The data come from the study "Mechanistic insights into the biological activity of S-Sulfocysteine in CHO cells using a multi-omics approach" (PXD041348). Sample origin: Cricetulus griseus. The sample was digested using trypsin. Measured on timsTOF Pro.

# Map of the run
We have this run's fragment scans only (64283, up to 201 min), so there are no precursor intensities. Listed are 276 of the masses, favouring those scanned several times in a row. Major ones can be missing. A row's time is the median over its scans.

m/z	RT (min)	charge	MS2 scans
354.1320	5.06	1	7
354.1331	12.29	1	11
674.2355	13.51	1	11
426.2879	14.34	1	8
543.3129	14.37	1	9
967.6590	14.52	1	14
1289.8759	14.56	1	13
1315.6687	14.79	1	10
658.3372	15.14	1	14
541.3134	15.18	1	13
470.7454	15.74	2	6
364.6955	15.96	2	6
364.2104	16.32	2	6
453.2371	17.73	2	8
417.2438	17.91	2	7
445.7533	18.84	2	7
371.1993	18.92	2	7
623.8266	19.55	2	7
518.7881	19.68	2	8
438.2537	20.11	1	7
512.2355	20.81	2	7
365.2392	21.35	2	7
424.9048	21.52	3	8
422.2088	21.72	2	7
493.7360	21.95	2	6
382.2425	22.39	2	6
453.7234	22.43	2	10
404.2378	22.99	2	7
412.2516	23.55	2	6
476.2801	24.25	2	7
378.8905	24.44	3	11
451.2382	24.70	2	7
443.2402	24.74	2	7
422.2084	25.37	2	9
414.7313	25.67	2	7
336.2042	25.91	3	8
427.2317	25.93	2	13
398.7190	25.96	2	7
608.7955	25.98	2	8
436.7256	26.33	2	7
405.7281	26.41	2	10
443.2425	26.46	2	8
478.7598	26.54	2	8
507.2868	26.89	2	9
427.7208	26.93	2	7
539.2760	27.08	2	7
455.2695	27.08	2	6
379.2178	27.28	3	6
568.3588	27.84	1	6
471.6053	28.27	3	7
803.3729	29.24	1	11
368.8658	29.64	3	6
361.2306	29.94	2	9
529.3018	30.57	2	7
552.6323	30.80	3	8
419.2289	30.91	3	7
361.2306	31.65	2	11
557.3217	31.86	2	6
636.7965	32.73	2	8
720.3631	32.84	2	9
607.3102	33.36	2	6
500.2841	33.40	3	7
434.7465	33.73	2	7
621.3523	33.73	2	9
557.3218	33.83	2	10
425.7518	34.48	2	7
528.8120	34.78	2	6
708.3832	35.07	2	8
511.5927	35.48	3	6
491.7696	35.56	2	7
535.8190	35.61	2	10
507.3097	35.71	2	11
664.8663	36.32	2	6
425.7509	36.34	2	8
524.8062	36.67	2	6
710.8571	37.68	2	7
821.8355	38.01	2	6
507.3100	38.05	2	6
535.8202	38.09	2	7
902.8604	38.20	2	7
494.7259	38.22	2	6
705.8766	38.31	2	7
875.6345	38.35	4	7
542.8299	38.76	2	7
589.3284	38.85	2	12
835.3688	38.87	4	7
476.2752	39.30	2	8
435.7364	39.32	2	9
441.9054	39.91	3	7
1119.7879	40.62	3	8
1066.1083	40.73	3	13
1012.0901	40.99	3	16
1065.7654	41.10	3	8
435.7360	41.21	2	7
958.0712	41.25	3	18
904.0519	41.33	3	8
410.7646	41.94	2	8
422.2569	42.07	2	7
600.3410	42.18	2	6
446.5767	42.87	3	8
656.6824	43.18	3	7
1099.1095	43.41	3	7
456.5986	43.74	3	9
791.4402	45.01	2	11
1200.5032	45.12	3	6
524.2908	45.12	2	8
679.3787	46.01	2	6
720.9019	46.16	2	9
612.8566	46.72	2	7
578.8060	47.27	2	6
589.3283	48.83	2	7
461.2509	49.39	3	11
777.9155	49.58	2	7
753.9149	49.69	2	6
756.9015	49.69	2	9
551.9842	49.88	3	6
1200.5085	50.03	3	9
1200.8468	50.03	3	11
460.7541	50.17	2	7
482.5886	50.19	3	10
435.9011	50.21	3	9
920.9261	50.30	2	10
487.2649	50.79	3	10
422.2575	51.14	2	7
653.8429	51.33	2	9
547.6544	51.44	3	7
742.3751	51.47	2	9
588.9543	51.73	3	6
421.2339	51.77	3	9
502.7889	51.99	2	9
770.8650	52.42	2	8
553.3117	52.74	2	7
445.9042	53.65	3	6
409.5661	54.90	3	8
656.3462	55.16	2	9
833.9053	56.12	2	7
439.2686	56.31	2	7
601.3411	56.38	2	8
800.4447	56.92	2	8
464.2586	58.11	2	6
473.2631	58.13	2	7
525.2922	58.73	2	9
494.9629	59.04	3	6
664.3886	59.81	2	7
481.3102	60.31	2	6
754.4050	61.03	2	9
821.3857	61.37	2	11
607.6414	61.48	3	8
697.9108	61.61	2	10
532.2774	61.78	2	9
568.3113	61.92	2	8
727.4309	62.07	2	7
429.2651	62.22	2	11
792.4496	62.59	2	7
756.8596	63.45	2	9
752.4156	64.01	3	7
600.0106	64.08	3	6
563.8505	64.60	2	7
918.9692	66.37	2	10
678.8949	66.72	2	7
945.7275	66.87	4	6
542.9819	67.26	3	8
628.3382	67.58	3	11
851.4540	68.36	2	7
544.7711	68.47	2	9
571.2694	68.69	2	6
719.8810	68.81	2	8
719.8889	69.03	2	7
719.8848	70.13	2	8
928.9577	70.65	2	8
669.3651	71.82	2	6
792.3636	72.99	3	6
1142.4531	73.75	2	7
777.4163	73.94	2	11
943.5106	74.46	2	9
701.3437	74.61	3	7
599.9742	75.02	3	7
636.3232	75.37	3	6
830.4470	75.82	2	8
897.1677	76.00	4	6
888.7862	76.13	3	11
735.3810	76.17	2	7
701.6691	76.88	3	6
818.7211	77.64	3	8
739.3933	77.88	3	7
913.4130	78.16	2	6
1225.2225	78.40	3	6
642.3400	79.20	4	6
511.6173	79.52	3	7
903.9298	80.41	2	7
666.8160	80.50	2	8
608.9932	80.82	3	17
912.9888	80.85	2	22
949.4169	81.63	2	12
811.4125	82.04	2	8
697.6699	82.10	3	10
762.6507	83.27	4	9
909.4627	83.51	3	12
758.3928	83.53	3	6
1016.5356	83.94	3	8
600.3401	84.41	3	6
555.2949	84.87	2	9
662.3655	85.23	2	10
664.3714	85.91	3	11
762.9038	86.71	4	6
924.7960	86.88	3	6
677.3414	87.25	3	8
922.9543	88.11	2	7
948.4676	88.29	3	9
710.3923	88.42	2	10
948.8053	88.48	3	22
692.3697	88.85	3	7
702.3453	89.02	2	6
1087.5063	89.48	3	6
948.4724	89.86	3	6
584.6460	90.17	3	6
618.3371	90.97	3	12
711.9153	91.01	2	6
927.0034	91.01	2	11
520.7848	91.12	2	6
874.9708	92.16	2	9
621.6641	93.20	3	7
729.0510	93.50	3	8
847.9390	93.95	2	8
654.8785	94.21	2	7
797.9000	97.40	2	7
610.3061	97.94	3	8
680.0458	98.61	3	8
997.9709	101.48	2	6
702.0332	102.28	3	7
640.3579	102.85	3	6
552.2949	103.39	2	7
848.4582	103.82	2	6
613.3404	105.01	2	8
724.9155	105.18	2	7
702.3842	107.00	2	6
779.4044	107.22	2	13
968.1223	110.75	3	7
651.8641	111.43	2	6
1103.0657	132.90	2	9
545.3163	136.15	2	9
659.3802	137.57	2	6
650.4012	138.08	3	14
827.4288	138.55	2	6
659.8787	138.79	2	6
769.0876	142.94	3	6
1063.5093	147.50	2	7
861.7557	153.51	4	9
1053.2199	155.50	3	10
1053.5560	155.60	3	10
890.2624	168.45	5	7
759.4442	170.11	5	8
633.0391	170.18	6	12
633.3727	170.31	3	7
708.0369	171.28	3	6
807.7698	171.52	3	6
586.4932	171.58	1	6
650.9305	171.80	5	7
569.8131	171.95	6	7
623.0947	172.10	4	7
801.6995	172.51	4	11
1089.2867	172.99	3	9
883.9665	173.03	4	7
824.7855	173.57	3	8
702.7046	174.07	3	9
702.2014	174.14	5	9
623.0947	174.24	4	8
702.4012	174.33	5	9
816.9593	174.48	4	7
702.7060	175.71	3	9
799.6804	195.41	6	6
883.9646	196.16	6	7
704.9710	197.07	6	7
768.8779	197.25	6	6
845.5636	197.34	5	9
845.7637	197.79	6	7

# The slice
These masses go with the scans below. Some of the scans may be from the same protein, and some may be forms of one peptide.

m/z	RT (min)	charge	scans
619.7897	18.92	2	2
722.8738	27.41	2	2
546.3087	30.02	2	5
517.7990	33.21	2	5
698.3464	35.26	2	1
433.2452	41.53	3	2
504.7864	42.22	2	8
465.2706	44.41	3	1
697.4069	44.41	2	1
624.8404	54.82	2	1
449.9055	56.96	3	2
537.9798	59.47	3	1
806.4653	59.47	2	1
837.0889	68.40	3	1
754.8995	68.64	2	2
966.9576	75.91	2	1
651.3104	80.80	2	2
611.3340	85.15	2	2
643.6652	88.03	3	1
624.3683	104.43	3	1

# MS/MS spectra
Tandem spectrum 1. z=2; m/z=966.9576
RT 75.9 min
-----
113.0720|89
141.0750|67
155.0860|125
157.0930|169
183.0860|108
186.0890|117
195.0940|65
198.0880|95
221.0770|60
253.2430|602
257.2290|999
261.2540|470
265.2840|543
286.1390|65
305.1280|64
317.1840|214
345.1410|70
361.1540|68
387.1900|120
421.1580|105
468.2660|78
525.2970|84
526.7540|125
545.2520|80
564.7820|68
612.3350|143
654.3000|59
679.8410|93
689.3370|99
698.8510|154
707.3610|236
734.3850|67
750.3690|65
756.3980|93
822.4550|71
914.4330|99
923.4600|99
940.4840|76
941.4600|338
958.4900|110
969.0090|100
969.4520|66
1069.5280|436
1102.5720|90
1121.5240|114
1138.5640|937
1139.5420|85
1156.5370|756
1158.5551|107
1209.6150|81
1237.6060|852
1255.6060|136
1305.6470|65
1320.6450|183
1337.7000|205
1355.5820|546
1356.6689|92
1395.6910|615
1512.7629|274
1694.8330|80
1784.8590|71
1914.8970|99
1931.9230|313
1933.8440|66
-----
Annotation: y2 +SD 221.0770; y4 +EA 421.1580; b2 +(tmtpro)-YG 525.2970; b3 +S 612.3350; b5 +GS 756.3980; b7 +GQ 941.4600; b8 +Q 1069.5280; b9 +S 1156.5370; b10 +V 1255.6060; b11 +T 1356.6689; b13 +GV 1512.7629; b7-18 923.4600; b9-18 1138.5640; b9-17 1139.5420; b10-18 1237.6060; b12-18 1395.6910; b15-18 1694.8330; int(GQ) 186.0890; int(GVE) 286.1390; int(TGVE) 387.1900
Interpretation: (tmtpro)-YGSGSGQQSVTGVEASD
Confidence in the match: 99%
From: MIR motif containing protein (H671_4g11732, A0A061I947)

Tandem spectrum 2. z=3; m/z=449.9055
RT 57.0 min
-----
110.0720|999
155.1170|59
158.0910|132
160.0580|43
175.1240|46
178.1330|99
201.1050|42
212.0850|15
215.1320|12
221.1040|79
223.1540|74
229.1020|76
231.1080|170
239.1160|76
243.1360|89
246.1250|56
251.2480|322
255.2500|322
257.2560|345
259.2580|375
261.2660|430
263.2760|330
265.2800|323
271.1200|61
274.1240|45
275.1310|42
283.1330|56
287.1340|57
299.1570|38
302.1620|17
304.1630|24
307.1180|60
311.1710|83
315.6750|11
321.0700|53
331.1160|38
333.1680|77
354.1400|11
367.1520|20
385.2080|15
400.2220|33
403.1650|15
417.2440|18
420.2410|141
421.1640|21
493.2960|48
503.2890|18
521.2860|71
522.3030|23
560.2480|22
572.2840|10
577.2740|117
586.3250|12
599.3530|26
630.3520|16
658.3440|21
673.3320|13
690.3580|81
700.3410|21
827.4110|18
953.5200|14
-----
Annotation: y2 +ER 304.1630; y3 +L 417.2440; y4 +C(cam) 577.2740; y5 +I 690.3580; y6 +H 827.4110; b1 +(tmtpro)-D 420.2410; b2 +T 521.2860; b3 +H 658.3440; y1-17 158.0910; y2-17 287.1340; y3-17 400.2220; y4-17 560.2480; y5-17 673.3320; a2 493.2960; a3 630.3520; int(C(cam)LE) 403.1650; imm. H 110.0720
Interpretation: (tmtpro)-DTHIC(cam)LER
Confidence in the match: 99%
From: WD repeat-containing protein 43 (Wdr43, A0A8C2QNL9)

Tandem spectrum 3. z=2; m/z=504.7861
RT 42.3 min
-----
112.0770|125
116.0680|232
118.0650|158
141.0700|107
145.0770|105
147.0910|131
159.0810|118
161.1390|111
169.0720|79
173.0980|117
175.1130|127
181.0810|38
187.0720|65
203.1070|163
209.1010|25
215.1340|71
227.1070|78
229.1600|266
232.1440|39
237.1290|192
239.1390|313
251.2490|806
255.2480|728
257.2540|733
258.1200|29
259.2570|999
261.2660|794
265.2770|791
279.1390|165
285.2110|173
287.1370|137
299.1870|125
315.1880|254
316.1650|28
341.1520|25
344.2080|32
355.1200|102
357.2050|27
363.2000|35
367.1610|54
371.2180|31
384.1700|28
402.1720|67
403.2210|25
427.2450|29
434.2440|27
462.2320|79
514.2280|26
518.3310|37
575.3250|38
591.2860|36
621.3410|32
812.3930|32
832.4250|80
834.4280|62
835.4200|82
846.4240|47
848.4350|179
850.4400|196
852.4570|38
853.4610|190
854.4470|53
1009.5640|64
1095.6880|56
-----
Annotation: -
Interpretation: no peptide assigned

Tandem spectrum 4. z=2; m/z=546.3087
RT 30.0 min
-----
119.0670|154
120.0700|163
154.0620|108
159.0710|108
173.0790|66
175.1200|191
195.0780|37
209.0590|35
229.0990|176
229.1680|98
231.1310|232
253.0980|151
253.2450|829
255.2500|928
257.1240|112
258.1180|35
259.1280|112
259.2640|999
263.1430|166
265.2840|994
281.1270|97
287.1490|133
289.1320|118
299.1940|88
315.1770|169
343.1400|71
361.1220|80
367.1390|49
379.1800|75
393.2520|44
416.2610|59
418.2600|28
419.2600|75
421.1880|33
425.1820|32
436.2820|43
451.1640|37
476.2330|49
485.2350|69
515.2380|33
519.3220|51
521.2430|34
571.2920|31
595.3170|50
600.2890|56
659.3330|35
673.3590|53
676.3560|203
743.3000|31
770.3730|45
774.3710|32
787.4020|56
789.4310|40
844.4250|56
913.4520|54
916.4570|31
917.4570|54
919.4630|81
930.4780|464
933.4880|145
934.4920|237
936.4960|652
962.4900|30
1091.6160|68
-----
Annotation: y1 +R 175.1200; y3 +IQ 416.2610; y6 +GAE 673.3590; b1 +(tmtpro)-N 419.2600; b4 +GAE 676.3560; b5 +I 789.4310; b4-17 659.3330; a3 519.3220; prec 1091.6160
Interpretation: (tmtpro)-NGAEIQR
Confidence in the match: 25%
Close rivals: none of these [75%]
From: Aspartoacylase (Aspa, A0A3L7GMS9), if the peptide is right

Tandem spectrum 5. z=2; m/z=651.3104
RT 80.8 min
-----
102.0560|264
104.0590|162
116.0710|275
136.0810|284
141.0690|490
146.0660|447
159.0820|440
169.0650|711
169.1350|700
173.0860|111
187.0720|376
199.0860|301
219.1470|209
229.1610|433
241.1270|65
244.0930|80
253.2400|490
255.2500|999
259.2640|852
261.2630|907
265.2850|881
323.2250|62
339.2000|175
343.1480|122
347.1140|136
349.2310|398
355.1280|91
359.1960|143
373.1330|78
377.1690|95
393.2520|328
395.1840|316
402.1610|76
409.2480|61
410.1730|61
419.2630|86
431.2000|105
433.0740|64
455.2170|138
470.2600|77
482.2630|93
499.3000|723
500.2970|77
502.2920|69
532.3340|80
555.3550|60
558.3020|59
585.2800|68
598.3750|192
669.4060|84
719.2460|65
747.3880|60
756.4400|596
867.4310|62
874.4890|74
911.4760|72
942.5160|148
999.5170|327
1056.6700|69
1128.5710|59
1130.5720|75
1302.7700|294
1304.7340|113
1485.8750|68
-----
Annotation: y5 499.3000; y6 +V 598.3750; y7 +A 669.4060; y8 +S 756.4400; y10 +GE 942.5160; y11 +G 999.5170; y12 +E 1128.5710; a1 146.0660; imm. E 102.0560
Interpretation: (ac)-MEGGESAVPVAGR
Confidence in the match: 99%
From: Conserved oligomeric Golgi complex subunit 5 (Cog5, A0A8C2QH74)

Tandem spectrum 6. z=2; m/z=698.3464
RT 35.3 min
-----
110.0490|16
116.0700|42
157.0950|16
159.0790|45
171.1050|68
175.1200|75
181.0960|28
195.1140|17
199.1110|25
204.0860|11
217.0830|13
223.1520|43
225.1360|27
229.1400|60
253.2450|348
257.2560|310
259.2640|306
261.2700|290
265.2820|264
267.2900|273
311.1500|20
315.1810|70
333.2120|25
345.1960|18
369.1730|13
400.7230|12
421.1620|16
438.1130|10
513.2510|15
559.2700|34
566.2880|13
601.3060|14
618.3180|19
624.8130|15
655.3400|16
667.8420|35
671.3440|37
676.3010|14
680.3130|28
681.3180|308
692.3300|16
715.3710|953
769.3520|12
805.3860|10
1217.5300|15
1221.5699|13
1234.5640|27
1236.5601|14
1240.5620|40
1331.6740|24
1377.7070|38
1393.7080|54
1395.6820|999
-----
Annotation: y1 +R 175.1200; y6 618.3180; y7 +P 715.3710; b2 +(tmtpro)-TC(cam) 566.2880; b3 +D 681.3180; b9 1221.5699; prec 1395.6820
Interpretation: (tmtpro)-TC(cam)DPPTSASR
Confidence in the match: 90%
From: General transcription factor 3C polypeptide 2 (I79_002580, G3GXT7)

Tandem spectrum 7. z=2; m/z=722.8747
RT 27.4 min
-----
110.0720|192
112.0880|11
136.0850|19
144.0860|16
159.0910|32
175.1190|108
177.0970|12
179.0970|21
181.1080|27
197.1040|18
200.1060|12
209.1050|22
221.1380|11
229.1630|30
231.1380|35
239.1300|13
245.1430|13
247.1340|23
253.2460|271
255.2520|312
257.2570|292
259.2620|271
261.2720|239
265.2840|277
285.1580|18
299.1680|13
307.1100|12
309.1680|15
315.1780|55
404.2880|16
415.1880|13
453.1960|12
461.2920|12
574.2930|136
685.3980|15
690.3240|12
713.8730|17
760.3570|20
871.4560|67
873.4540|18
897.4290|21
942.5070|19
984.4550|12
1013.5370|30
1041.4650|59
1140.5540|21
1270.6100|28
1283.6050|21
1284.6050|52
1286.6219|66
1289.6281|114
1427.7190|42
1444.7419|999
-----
Annotation: y1 +R 175.1190; y5 574.2930; y7 +AD 760.3570; y8 +H 897.4290; y9 +S 984.4550; y10 +G 1041.4650; b1 +(tmtpro)-V 404.2880; b4 +GSH 685.3980; b6 +AD 871.4560; b7 +A 942.5070; b8 +A 1013.5370; b10 +QE 1270.6100; y3-17 415.1880; prec-18^2+ 713.8730; prec 1444.7419; imm. H 110.0720; imm. R-17 112.0880
Interpretation: (tmtpro)-VGSHADAAQER
Confidence in the match: 99%
From: Caveolae associated 3 (Cavin3, A0A3L7I0Y6)

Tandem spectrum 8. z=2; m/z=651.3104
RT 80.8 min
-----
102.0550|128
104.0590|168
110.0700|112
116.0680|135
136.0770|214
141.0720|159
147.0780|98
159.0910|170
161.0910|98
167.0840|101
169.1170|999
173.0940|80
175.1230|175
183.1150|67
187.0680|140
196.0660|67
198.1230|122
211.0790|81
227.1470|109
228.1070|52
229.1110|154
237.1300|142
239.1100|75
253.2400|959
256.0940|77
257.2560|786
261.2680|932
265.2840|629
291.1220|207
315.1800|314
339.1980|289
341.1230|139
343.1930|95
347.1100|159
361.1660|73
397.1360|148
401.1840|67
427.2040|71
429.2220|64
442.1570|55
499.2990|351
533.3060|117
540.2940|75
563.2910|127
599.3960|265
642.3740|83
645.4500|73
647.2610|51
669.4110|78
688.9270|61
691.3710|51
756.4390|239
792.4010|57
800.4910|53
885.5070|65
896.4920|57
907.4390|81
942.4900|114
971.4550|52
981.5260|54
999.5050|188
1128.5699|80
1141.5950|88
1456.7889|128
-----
The same precursor as scan 5 and at about the same time. Shared peaks include that scan's y5, y7, y8, y11 and y12.
Annotation: y5 499.2990; y7 +AV 669.4110; y8 +S 756.4390; y10 +GE 942.4900; y11 +G 999.5050; y12 +E 1128.5699; y11-18 981.5260; imm. E 102.0550
Interpretation: (ac)-MEGGESAVPVAGR
Confidence in the match: 90%
From: Conserved oligomeric Golgi complex subunit 5 (Cog5, A0A8C2QH74)

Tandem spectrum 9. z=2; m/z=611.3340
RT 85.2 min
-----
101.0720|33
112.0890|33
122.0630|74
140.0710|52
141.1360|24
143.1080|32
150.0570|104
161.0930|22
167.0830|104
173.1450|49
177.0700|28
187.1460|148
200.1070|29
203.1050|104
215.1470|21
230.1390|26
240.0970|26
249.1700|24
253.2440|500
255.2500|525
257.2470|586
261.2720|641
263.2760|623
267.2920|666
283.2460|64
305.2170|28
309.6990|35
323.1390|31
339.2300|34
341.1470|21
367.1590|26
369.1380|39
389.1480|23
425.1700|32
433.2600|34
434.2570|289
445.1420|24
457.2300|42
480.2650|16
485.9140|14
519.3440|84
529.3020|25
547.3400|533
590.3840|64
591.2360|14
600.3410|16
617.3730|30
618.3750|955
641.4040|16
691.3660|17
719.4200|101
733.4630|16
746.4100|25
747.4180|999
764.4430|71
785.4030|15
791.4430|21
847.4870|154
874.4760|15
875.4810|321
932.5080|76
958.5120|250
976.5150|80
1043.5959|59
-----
Annotation: b1 +(tmtpro)-E 434.2570; b2 +L 547.3400; b3 +A 618.3750; b4 +E 747.4180; b5 +Q 875.4810; b6 +T 976.5150; b6-18 958.5120; a2 519.3440; a3 590.3840; a4 719.4200; a5 847.4870; imm. Q 101.0720
Interpretation: (tmtpro)-ELAEQTLN
Confidence in the match: 95%
From: ATP-dependent RNA helicase (Ddx1, A0A8C2M6G7)

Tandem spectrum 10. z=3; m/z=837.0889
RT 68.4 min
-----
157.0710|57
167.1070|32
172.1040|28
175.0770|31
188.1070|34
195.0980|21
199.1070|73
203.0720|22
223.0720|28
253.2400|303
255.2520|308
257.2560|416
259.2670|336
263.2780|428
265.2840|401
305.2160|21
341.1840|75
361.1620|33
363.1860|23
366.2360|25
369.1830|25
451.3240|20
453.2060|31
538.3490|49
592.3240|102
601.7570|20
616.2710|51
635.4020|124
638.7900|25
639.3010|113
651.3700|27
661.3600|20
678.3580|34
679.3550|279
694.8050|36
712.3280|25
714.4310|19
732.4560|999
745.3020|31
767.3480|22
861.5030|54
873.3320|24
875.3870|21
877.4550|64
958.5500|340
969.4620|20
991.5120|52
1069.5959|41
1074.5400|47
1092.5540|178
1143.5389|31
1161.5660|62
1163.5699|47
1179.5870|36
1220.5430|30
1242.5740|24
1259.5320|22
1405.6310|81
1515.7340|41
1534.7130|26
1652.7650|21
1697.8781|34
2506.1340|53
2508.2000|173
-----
Annotation: y1 +K(tmtpro) 451.3240; y2 +S 538.3490; y3 +P 635.4020; y4 +P 732.4560; y5 +E 861.5030; y6 +P 958.5500; b3 +(tmtpro)-SEA 592.3240; b4 +S 679.3550; b6 +PT 877.4550; b7 +N 991.5120; b8 +T 1092.5540; b9 +S 1179.5870; y7-17 1069.5959; b8-18 1074.5400; b9-18 1161.5660; b11-18 1405.6310; int(PT) 199.1070; cleaved tag 305.2160
Interpretation: (tmtpro)-SEASPTNTSDEQPEPPSK(tmtpro)
Confidence in the match: 99%
From: Protein odr-4 homolog (Odr4, G3GWV8)

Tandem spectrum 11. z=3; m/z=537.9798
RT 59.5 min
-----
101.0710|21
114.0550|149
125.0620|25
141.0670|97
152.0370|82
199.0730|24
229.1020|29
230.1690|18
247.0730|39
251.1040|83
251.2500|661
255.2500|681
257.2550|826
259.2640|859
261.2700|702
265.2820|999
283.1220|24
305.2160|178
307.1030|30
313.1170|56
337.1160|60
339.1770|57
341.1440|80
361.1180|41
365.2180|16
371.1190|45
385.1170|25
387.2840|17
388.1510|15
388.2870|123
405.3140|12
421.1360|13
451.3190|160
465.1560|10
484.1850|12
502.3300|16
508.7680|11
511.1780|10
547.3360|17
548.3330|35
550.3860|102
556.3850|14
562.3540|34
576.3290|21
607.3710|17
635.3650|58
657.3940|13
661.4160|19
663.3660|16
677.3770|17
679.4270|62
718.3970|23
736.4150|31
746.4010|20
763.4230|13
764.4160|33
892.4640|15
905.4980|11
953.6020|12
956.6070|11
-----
Annotation: y1 +K(tmtpro) 451.3190; y2 +V 550.3860; y3 +E 679.4270; y6^2+ +SDK(tmtpro) 657.3940; b1 +(ac)-A 114.0550; y3-18 661.4160; imm. Q 101.0710
Interpretation: (ac)-AGQSDK(tmtpro)EVK(tmtpro)
Confidence in the match: 90%
From: Cytochrome b5 (I79_021140, G3IBV7)

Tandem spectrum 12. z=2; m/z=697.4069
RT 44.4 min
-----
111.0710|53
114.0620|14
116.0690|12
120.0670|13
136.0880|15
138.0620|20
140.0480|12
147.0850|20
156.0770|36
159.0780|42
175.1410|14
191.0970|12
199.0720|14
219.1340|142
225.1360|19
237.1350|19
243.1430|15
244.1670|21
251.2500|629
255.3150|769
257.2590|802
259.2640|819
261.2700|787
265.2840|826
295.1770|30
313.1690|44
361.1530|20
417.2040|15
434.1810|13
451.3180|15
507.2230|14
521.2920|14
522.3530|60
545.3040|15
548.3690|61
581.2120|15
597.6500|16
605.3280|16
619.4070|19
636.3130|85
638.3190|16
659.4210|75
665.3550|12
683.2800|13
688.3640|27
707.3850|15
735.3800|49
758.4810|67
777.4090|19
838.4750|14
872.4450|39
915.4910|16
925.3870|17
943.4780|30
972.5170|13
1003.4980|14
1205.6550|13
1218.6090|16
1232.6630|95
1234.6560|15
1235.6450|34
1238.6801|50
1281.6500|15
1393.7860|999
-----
Annotation: y1 +K(tmtpro) 451.3180; y2 +A 522.3530; y3 +H 659.4210; y4 +V 758.4810; b2 +(tmtpro)-TD 521.2920; b3 +D 636.3130; b4 +V 735.3800; b5 +H 872.4450; b6 +A 943.4780; a4 707.3850; prec 1393.7860
Interpretation: (tmtpro)-TDDVHAK(tmtpro)
Confidence in the match: 90%
From: ATP-dependent RNA helicase (Ddx1, A0A8C2M6G7)

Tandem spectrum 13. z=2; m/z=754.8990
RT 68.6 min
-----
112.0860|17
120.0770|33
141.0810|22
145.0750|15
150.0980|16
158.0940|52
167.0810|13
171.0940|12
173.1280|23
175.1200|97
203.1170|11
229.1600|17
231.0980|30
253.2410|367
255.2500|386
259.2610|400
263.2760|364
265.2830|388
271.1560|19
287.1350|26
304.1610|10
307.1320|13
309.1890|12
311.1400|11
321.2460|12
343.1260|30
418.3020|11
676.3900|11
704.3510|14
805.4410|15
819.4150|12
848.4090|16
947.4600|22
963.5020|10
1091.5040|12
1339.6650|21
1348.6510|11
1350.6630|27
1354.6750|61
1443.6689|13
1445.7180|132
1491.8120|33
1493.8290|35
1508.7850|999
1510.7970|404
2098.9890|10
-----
Annotation: y1 +R 175.1200; y2 +E 304.1610; y6 704.3510; y8 +NE 947.4600; y10 +GS 1091.5040; b1 +(tmtpro)-L 418.3020; b4 +GSN 676.3900; b5 +E 805.4410; b7 +AS 963.5020; y1-17 158.0940; y2-17 287.1350; prec 1508.7850; imm. R-17 112.0860
Interpretation: (tmtpro)-LGSNEASIEER
Confidence in the match: 90%
From: WD repeat-containing protein 43 (Wdr43, A0A8C2QNL9)

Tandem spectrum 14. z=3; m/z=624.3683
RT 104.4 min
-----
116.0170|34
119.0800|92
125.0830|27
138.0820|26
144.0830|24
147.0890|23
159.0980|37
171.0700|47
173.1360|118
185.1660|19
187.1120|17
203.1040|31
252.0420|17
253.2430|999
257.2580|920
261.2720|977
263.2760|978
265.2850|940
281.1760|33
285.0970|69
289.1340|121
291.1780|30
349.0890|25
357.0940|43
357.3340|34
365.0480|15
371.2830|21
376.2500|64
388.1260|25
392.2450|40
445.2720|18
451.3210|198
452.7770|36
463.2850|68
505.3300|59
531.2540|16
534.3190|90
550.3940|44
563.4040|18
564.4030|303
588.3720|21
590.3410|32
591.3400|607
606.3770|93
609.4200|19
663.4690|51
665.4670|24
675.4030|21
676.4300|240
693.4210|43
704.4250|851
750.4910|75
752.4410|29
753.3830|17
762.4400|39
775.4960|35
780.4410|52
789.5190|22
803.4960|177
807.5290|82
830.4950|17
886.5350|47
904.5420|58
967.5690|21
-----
Annotation: y1 +K(tmtpro) 451.3210; y2 +L 564.4030; y3 +V 663.4690; y4 +S 750.4910; y5 +G 807.5290; y6 +C(cam) 967.5690; b1 +(tmtpro)-A 376.2500; b2 +S 463.2850; b3 +A 534.3190; b4 +G 591.3400; b5 +L 704.4250; b6 +V 803.4960; b7 +T 904.5420; y5-18 789.5190; b2-18 445.2720; b7-18 886.5350; a5 676.4300; a6 775.4960
Interpretation: (tmtpro)-ASAGLVTC(cam)GSVLK(tmtpro)
Confidence in the match: 99%
From: MIR motif containing protein (H671_4g11732, A0A061I947)

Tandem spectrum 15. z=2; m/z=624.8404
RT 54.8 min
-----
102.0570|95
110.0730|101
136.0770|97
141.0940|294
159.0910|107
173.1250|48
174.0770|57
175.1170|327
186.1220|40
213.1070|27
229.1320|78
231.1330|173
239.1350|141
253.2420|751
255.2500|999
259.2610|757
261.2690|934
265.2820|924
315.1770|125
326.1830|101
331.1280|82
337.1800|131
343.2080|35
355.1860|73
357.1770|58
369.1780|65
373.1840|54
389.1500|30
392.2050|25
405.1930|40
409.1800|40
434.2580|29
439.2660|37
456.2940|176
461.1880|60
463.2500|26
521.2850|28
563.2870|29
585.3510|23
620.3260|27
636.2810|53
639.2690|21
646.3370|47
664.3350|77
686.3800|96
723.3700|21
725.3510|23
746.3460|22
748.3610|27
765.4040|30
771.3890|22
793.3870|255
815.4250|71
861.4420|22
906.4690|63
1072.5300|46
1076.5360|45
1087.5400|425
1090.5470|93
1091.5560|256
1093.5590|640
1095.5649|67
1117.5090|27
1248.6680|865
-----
Annotation: y1 +R 175.1170; y3 +PA 343.2080; y4 +I 456.2940; y6 +TE 686.3800; y7 +E 815.4250; b1 +(tmtpro)-E 434.2580; b3 +ET 664.3350; b4 +E 793.3870; b5 +I 906.4690; y2-17 229.1320; y3-17 326.1830; y4-17 439.2660; b3-18 646.3370; prec 1248.6680
Interpretation: (tmtpro)-EETEIPAR
Confidence in the match: 90%
From: Caveolae associated 3 (Cavin3, A0A3L7I0Y6)

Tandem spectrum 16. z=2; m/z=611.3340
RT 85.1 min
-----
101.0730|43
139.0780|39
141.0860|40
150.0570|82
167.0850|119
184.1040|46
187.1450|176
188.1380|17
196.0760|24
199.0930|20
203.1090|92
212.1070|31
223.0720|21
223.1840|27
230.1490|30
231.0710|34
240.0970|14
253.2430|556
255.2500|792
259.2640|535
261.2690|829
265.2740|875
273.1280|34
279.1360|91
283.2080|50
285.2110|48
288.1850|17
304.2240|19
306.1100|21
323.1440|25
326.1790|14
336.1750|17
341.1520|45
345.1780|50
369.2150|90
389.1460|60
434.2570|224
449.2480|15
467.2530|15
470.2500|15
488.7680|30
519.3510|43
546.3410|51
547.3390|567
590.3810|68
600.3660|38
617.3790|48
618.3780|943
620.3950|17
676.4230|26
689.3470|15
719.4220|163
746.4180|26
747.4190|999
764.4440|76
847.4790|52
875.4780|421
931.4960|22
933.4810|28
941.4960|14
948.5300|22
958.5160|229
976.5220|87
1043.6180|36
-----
The same precursor as scan 9 and at about the same time. Recurring here: scan 9's b1, b2, b3, b4, b5 and b6.
Annotation: b1 +(tmtpro)-E 434.2570; b2 +L 547.3390; b3 +A 618.3780; b4 +E 747.4190; b5 +Q 875.4780; b6 +T 976.5220; b3-18 600.3660; b6-18 958.5160; a2 519.3510; a3 590.3810; a4 719.4220; a5 847.4790; a6 948.5300
Interpretation: (tmtpro)-ELAEQTLN
Confidence in the match: 95%
From: ATP-dependent RNA helicase (Ddx1, A0A8C2M6G7)

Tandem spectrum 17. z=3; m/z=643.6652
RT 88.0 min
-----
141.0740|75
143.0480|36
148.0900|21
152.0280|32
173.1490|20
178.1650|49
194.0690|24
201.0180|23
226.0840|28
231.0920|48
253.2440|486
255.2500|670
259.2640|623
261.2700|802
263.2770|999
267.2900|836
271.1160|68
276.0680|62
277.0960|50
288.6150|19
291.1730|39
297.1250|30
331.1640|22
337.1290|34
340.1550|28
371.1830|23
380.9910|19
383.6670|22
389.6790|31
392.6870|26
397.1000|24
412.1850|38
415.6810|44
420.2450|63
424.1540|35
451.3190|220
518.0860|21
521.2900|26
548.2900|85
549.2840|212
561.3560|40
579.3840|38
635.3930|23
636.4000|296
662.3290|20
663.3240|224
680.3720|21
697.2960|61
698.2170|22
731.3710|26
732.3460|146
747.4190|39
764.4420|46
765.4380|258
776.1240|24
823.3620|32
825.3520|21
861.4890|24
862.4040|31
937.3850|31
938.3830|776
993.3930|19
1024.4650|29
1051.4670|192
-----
Annotation: y1 +K(tmtpro) 451.3190; y2 +Q 579.3840; y3 +G 636.4000; y4 +E 765.4380; b1 +(tmtpro)-D 420.2450; b2 +E 549.2840; b3 +N 663.3240; b4 +C(cam) 823.3620; b5 +D 938.3830; b6 +L 1051.4670; y4-18 747.4190; y5-17 861.4890; a2 521.2900
Interpretation: (tmtpro)-DENC(cam)DLLEGQK(tmtpro)
Confidence in the match: 99%
From: Protein odr-4 homolog (Odr4, G3GWV8)

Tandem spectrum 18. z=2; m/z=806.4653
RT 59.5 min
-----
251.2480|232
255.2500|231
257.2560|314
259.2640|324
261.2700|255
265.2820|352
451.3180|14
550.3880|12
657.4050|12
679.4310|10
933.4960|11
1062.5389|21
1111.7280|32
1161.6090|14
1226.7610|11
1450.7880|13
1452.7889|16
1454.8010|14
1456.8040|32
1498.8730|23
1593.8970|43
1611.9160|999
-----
The same neutral mass as scan 11, in a different charge state and at about the same time. Shared peaks include scan 11's y1, y2, y3 and y6^2+.
Annotation: y1 +K(tmtpro) 451.3180; y2 +V 550.3880; y3 +E 679.4310; y4 +K(tmtpro) 1111.7280; y5 +D 1226.7610; y6^2+ +S 657.4050; y8 +GQ 1498.8730; b6 933.4960; b7 +E 1062.5389; b8 +V 1161.6090; prec 1611.9160
Interpretation: (ac)-AGQSDK(tmtpro)EVK(tmtpro)
Confidence in the match: 90%
From: Cytochrome b5 (I79_021140, G3IBV7)

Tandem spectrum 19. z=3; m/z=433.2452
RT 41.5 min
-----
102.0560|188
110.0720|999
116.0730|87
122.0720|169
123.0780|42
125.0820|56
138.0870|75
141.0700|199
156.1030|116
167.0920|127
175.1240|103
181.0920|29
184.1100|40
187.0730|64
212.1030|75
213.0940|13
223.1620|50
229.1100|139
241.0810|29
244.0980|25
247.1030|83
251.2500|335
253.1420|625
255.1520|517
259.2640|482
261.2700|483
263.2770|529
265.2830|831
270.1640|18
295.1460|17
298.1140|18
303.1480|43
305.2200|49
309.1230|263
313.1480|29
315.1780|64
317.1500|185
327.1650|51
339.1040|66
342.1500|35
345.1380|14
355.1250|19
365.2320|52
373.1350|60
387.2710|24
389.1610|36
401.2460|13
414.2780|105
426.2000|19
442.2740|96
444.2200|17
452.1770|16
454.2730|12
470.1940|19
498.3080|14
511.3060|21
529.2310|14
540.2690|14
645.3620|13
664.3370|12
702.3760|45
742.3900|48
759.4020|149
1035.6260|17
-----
Annotation: y3 +VLR 387.2710; y5 +EE 645.3620; y6 +G 702.3760; y7 +G 759.4020; b1 +(tmtpro)-H 442.2740; b2^2+ +P 270.1640; y4-18 498.3080; a1 414.2780; imm. E 102.0560; imm. H 110.0720
Interpretation: (tmtpro)-HPGGEEVLR
Confidence in the match: 45%
Close rivals: none of these [55%]
From: Cytochrome b5 (I79_021140, G3IBV7), if the peptide is right

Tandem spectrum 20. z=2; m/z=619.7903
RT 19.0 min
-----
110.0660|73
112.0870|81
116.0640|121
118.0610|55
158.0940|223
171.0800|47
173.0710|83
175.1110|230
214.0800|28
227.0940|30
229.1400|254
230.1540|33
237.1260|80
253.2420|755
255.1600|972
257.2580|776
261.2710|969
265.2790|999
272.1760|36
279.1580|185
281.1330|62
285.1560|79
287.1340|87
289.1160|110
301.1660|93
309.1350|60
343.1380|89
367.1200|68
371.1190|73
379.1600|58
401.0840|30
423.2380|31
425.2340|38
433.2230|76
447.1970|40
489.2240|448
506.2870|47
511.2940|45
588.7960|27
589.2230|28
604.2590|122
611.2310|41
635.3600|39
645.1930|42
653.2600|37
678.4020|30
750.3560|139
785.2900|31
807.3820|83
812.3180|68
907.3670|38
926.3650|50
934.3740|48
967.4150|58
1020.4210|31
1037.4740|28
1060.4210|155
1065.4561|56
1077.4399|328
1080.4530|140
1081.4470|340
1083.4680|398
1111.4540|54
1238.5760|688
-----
Annotation: y2 +PR 272.1760; y4 +GC(cam) 489.2240; y5 +D 604.2590; b3 +(tmtpro)-GGS 506.2870; b5 +ED 750.3560; b6 +G 807.3820; b7 +C(cam) 967.4150; y1-17 158.0940; prec 1238.5760; imm. R-17 112.0870
Interpretation: (tmtpro)-GGSEDGC(cam)PR
Confidence in the match: 90%
From: MIR motif containing protein (H671_4g11732, A0A061I947)

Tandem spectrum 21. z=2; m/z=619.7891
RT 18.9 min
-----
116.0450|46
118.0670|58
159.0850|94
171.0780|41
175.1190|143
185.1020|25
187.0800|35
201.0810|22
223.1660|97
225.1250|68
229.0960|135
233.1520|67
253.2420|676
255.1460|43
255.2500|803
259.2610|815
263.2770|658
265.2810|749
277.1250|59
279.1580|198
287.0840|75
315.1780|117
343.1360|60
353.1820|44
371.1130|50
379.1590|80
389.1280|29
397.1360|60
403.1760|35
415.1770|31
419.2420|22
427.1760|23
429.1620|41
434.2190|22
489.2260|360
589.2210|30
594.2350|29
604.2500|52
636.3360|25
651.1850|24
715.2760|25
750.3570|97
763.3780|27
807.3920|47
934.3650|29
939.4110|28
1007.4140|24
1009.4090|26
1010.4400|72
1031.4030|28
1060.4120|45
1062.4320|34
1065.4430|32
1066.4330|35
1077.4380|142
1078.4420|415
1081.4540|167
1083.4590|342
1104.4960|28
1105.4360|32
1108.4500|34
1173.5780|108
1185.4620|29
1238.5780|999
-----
Same precursor as scan 20 and at about the same time. The peaks in common include scan 20's b5, b6, y4 and y5.
Annotation: y1 +R 175.1190; y4 +GC(cam)P 489.2260; y5 +D 604.2500; b5 750.3570; b6 +G 807.3920; y2-17 255.1460; y3-17 415.1770; y6-18 715.2760; prec 1238.5780
Interpretation: (tmtpro)-GGSEDGC(cam)PR
Confidence in the match: 90%
From: MIR motif containing protein (H671_4g11732, A0A061I947)

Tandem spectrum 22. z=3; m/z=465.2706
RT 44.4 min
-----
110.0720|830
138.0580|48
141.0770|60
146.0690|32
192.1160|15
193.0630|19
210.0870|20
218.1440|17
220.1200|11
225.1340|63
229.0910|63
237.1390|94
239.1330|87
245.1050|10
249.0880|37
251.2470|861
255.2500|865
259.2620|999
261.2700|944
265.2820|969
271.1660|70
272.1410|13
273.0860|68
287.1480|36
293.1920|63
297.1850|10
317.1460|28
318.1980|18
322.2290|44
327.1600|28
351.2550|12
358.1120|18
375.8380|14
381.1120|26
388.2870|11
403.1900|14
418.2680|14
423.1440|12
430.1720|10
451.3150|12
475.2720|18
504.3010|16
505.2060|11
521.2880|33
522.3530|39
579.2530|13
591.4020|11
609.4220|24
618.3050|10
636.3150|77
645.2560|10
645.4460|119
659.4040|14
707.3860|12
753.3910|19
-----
The same neutral mass as scan 12, in a different charge state and at about the same time. The peaks in common include scan 12's b2, b3, y1 and y2.
Annotation: y1 +K(tmtpro) 451.3150; y2 +A 522.3530; y3 +H 659.4040; b2 +(tmtpro)-TD 521.2880; b3 +D 636.3150; b3-18 618.3050; imm. H 110.0720
Interpretation: (tmtpro)-TDDVHAK(tmtpro)
Confidence in the match: 90%
From: ATP-dependent RNA helicase (Ddx1, A0A8C2M6G7)

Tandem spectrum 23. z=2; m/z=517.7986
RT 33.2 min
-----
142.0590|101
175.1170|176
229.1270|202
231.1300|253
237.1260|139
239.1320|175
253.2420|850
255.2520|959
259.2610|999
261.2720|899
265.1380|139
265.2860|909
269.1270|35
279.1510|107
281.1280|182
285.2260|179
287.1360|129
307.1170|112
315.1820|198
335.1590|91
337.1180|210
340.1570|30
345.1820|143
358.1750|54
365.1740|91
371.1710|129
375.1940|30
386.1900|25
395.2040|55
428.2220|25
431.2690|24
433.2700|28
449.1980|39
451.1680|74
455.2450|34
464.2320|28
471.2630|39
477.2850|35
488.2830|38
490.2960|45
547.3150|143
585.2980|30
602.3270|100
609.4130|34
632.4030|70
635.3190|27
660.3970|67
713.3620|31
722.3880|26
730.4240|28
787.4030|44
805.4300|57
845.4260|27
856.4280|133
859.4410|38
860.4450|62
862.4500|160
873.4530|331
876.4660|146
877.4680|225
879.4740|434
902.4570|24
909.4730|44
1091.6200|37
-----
Annotation: y1 +R 175.1170; y3 +AE 375.1940; y4 +L 488.2830; y6 +GG 602.3270; b1 +(tmtpro)-Q 433.2700; b2 +G 490.2960; b3 +G 547.3150; b4 +L 660.3970; y2-17 287.1360; y3-17 358.1750; y4-17 471.2630; y6-17 585.2980; a4 632.4030
Interpretation: (tmtpro)-QGGLAER
Confidence in the match: 90%
From: Caveolae associated 3 (Cavin3, A0A3L7I0Y6)

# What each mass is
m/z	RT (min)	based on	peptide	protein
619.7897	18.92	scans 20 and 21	(tmtpro)-GGSEDGC(cam)PR	MIR motif containing protein (A0A061I947)
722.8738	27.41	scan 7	(tmtpro)-VGSHADAAQER	Cavin3
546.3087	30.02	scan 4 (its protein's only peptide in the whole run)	(tmtpro)-NGAEIQR (only a guess)	Aspa, if the peptide is right (rests on one peptide)
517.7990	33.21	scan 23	(tmtpro)-QGGLAER	Cavin3
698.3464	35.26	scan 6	(tmtpro)-TC(cam)DPPTSASR	General transcription factor 3C polypeptide 2 (G3GXT7)
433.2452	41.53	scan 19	(tmtpro)-HPGGEEVLR (only a guess)	Cytochrome b5 (G3IBV7), if the peptide is right
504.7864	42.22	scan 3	unlabelled	-
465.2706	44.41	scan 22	(tmtpro)-TDDVHAK(tmtpro)	Ddx1
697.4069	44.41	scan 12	(tmtpro)-TDDVHAK(tmtpro)	Ddx1
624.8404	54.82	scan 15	(tmtpro)-EETEIPAR	Cavin3
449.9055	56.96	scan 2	(tmtpro)-DTHIC(cam)LER	Wdr43
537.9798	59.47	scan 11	(ac)-AGQSDK(tmtpro)EVK(tmtpro)	Cytochrome b5 (G3IBV7)
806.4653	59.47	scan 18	(ac)-AGQSDK(tmtpro)EVK(tmtpro)	Cytochrome b5 (G3IBV7)
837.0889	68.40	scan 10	(tmtpro)-SEASPTNTSDEQPEPPSK(tmtpro)	Odr4
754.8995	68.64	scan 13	(tmtpro)-LGSNEASIEER	Wdr43
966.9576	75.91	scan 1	(tmtpro)-YGSGSGQQSVTGVEASD	MIR motif containing protein (A0A061I947)
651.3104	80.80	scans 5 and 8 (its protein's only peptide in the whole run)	(ac)-MEGGESAVPVAGR	Cog5 (rests on one peptide)
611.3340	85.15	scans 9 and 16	(tmtpro)-ELAEQTLN	Ddx1
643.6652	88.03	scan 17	(tmtpro)-DENC(cam)DLLEGQK(tmtpro)	Odr4
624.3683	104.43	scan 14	(tmtpro)-ASAGLVTC(cam)GSVLK(tmtpro)	MIR motif containing protein (A0A061I947)

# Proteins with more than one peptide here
- Scans 1, 14, 20 and 21: 3 peptides of MIR motif containing protein (H671_4g11732, A0A061I947). These scans cover residues 30-42, 59-75 and 85-93 of its 552 residues.
- Scans 2 and 13: 2 peptides of WD repeat-containing protein 43 (Wdr43, A0A8C2QNL9). These scans cover residues 367-374 and 431-441 of its 679 residues.
- Scans 7, 15 and 23: 3 peptides of Caveolae associated 3 (Cavin3, A0A3L7I0Y6). These scans cover residues 43-49, 88-98 and 129-136 of its 264 residues.
- Scans 9, 12, 16 and 22: 2 peptides of ATP-dependent RNA helicase (Ddx1, A0A8C2M6G7). These scans cover residues 297-304 and 466-472 of its 740 residues.
- Scans 10 and 17: 2 peptides of Protein odr-4 homolog (Odr4, G3GWV8). These scans cover residues 228-238 and 398-415 of its 448 residues.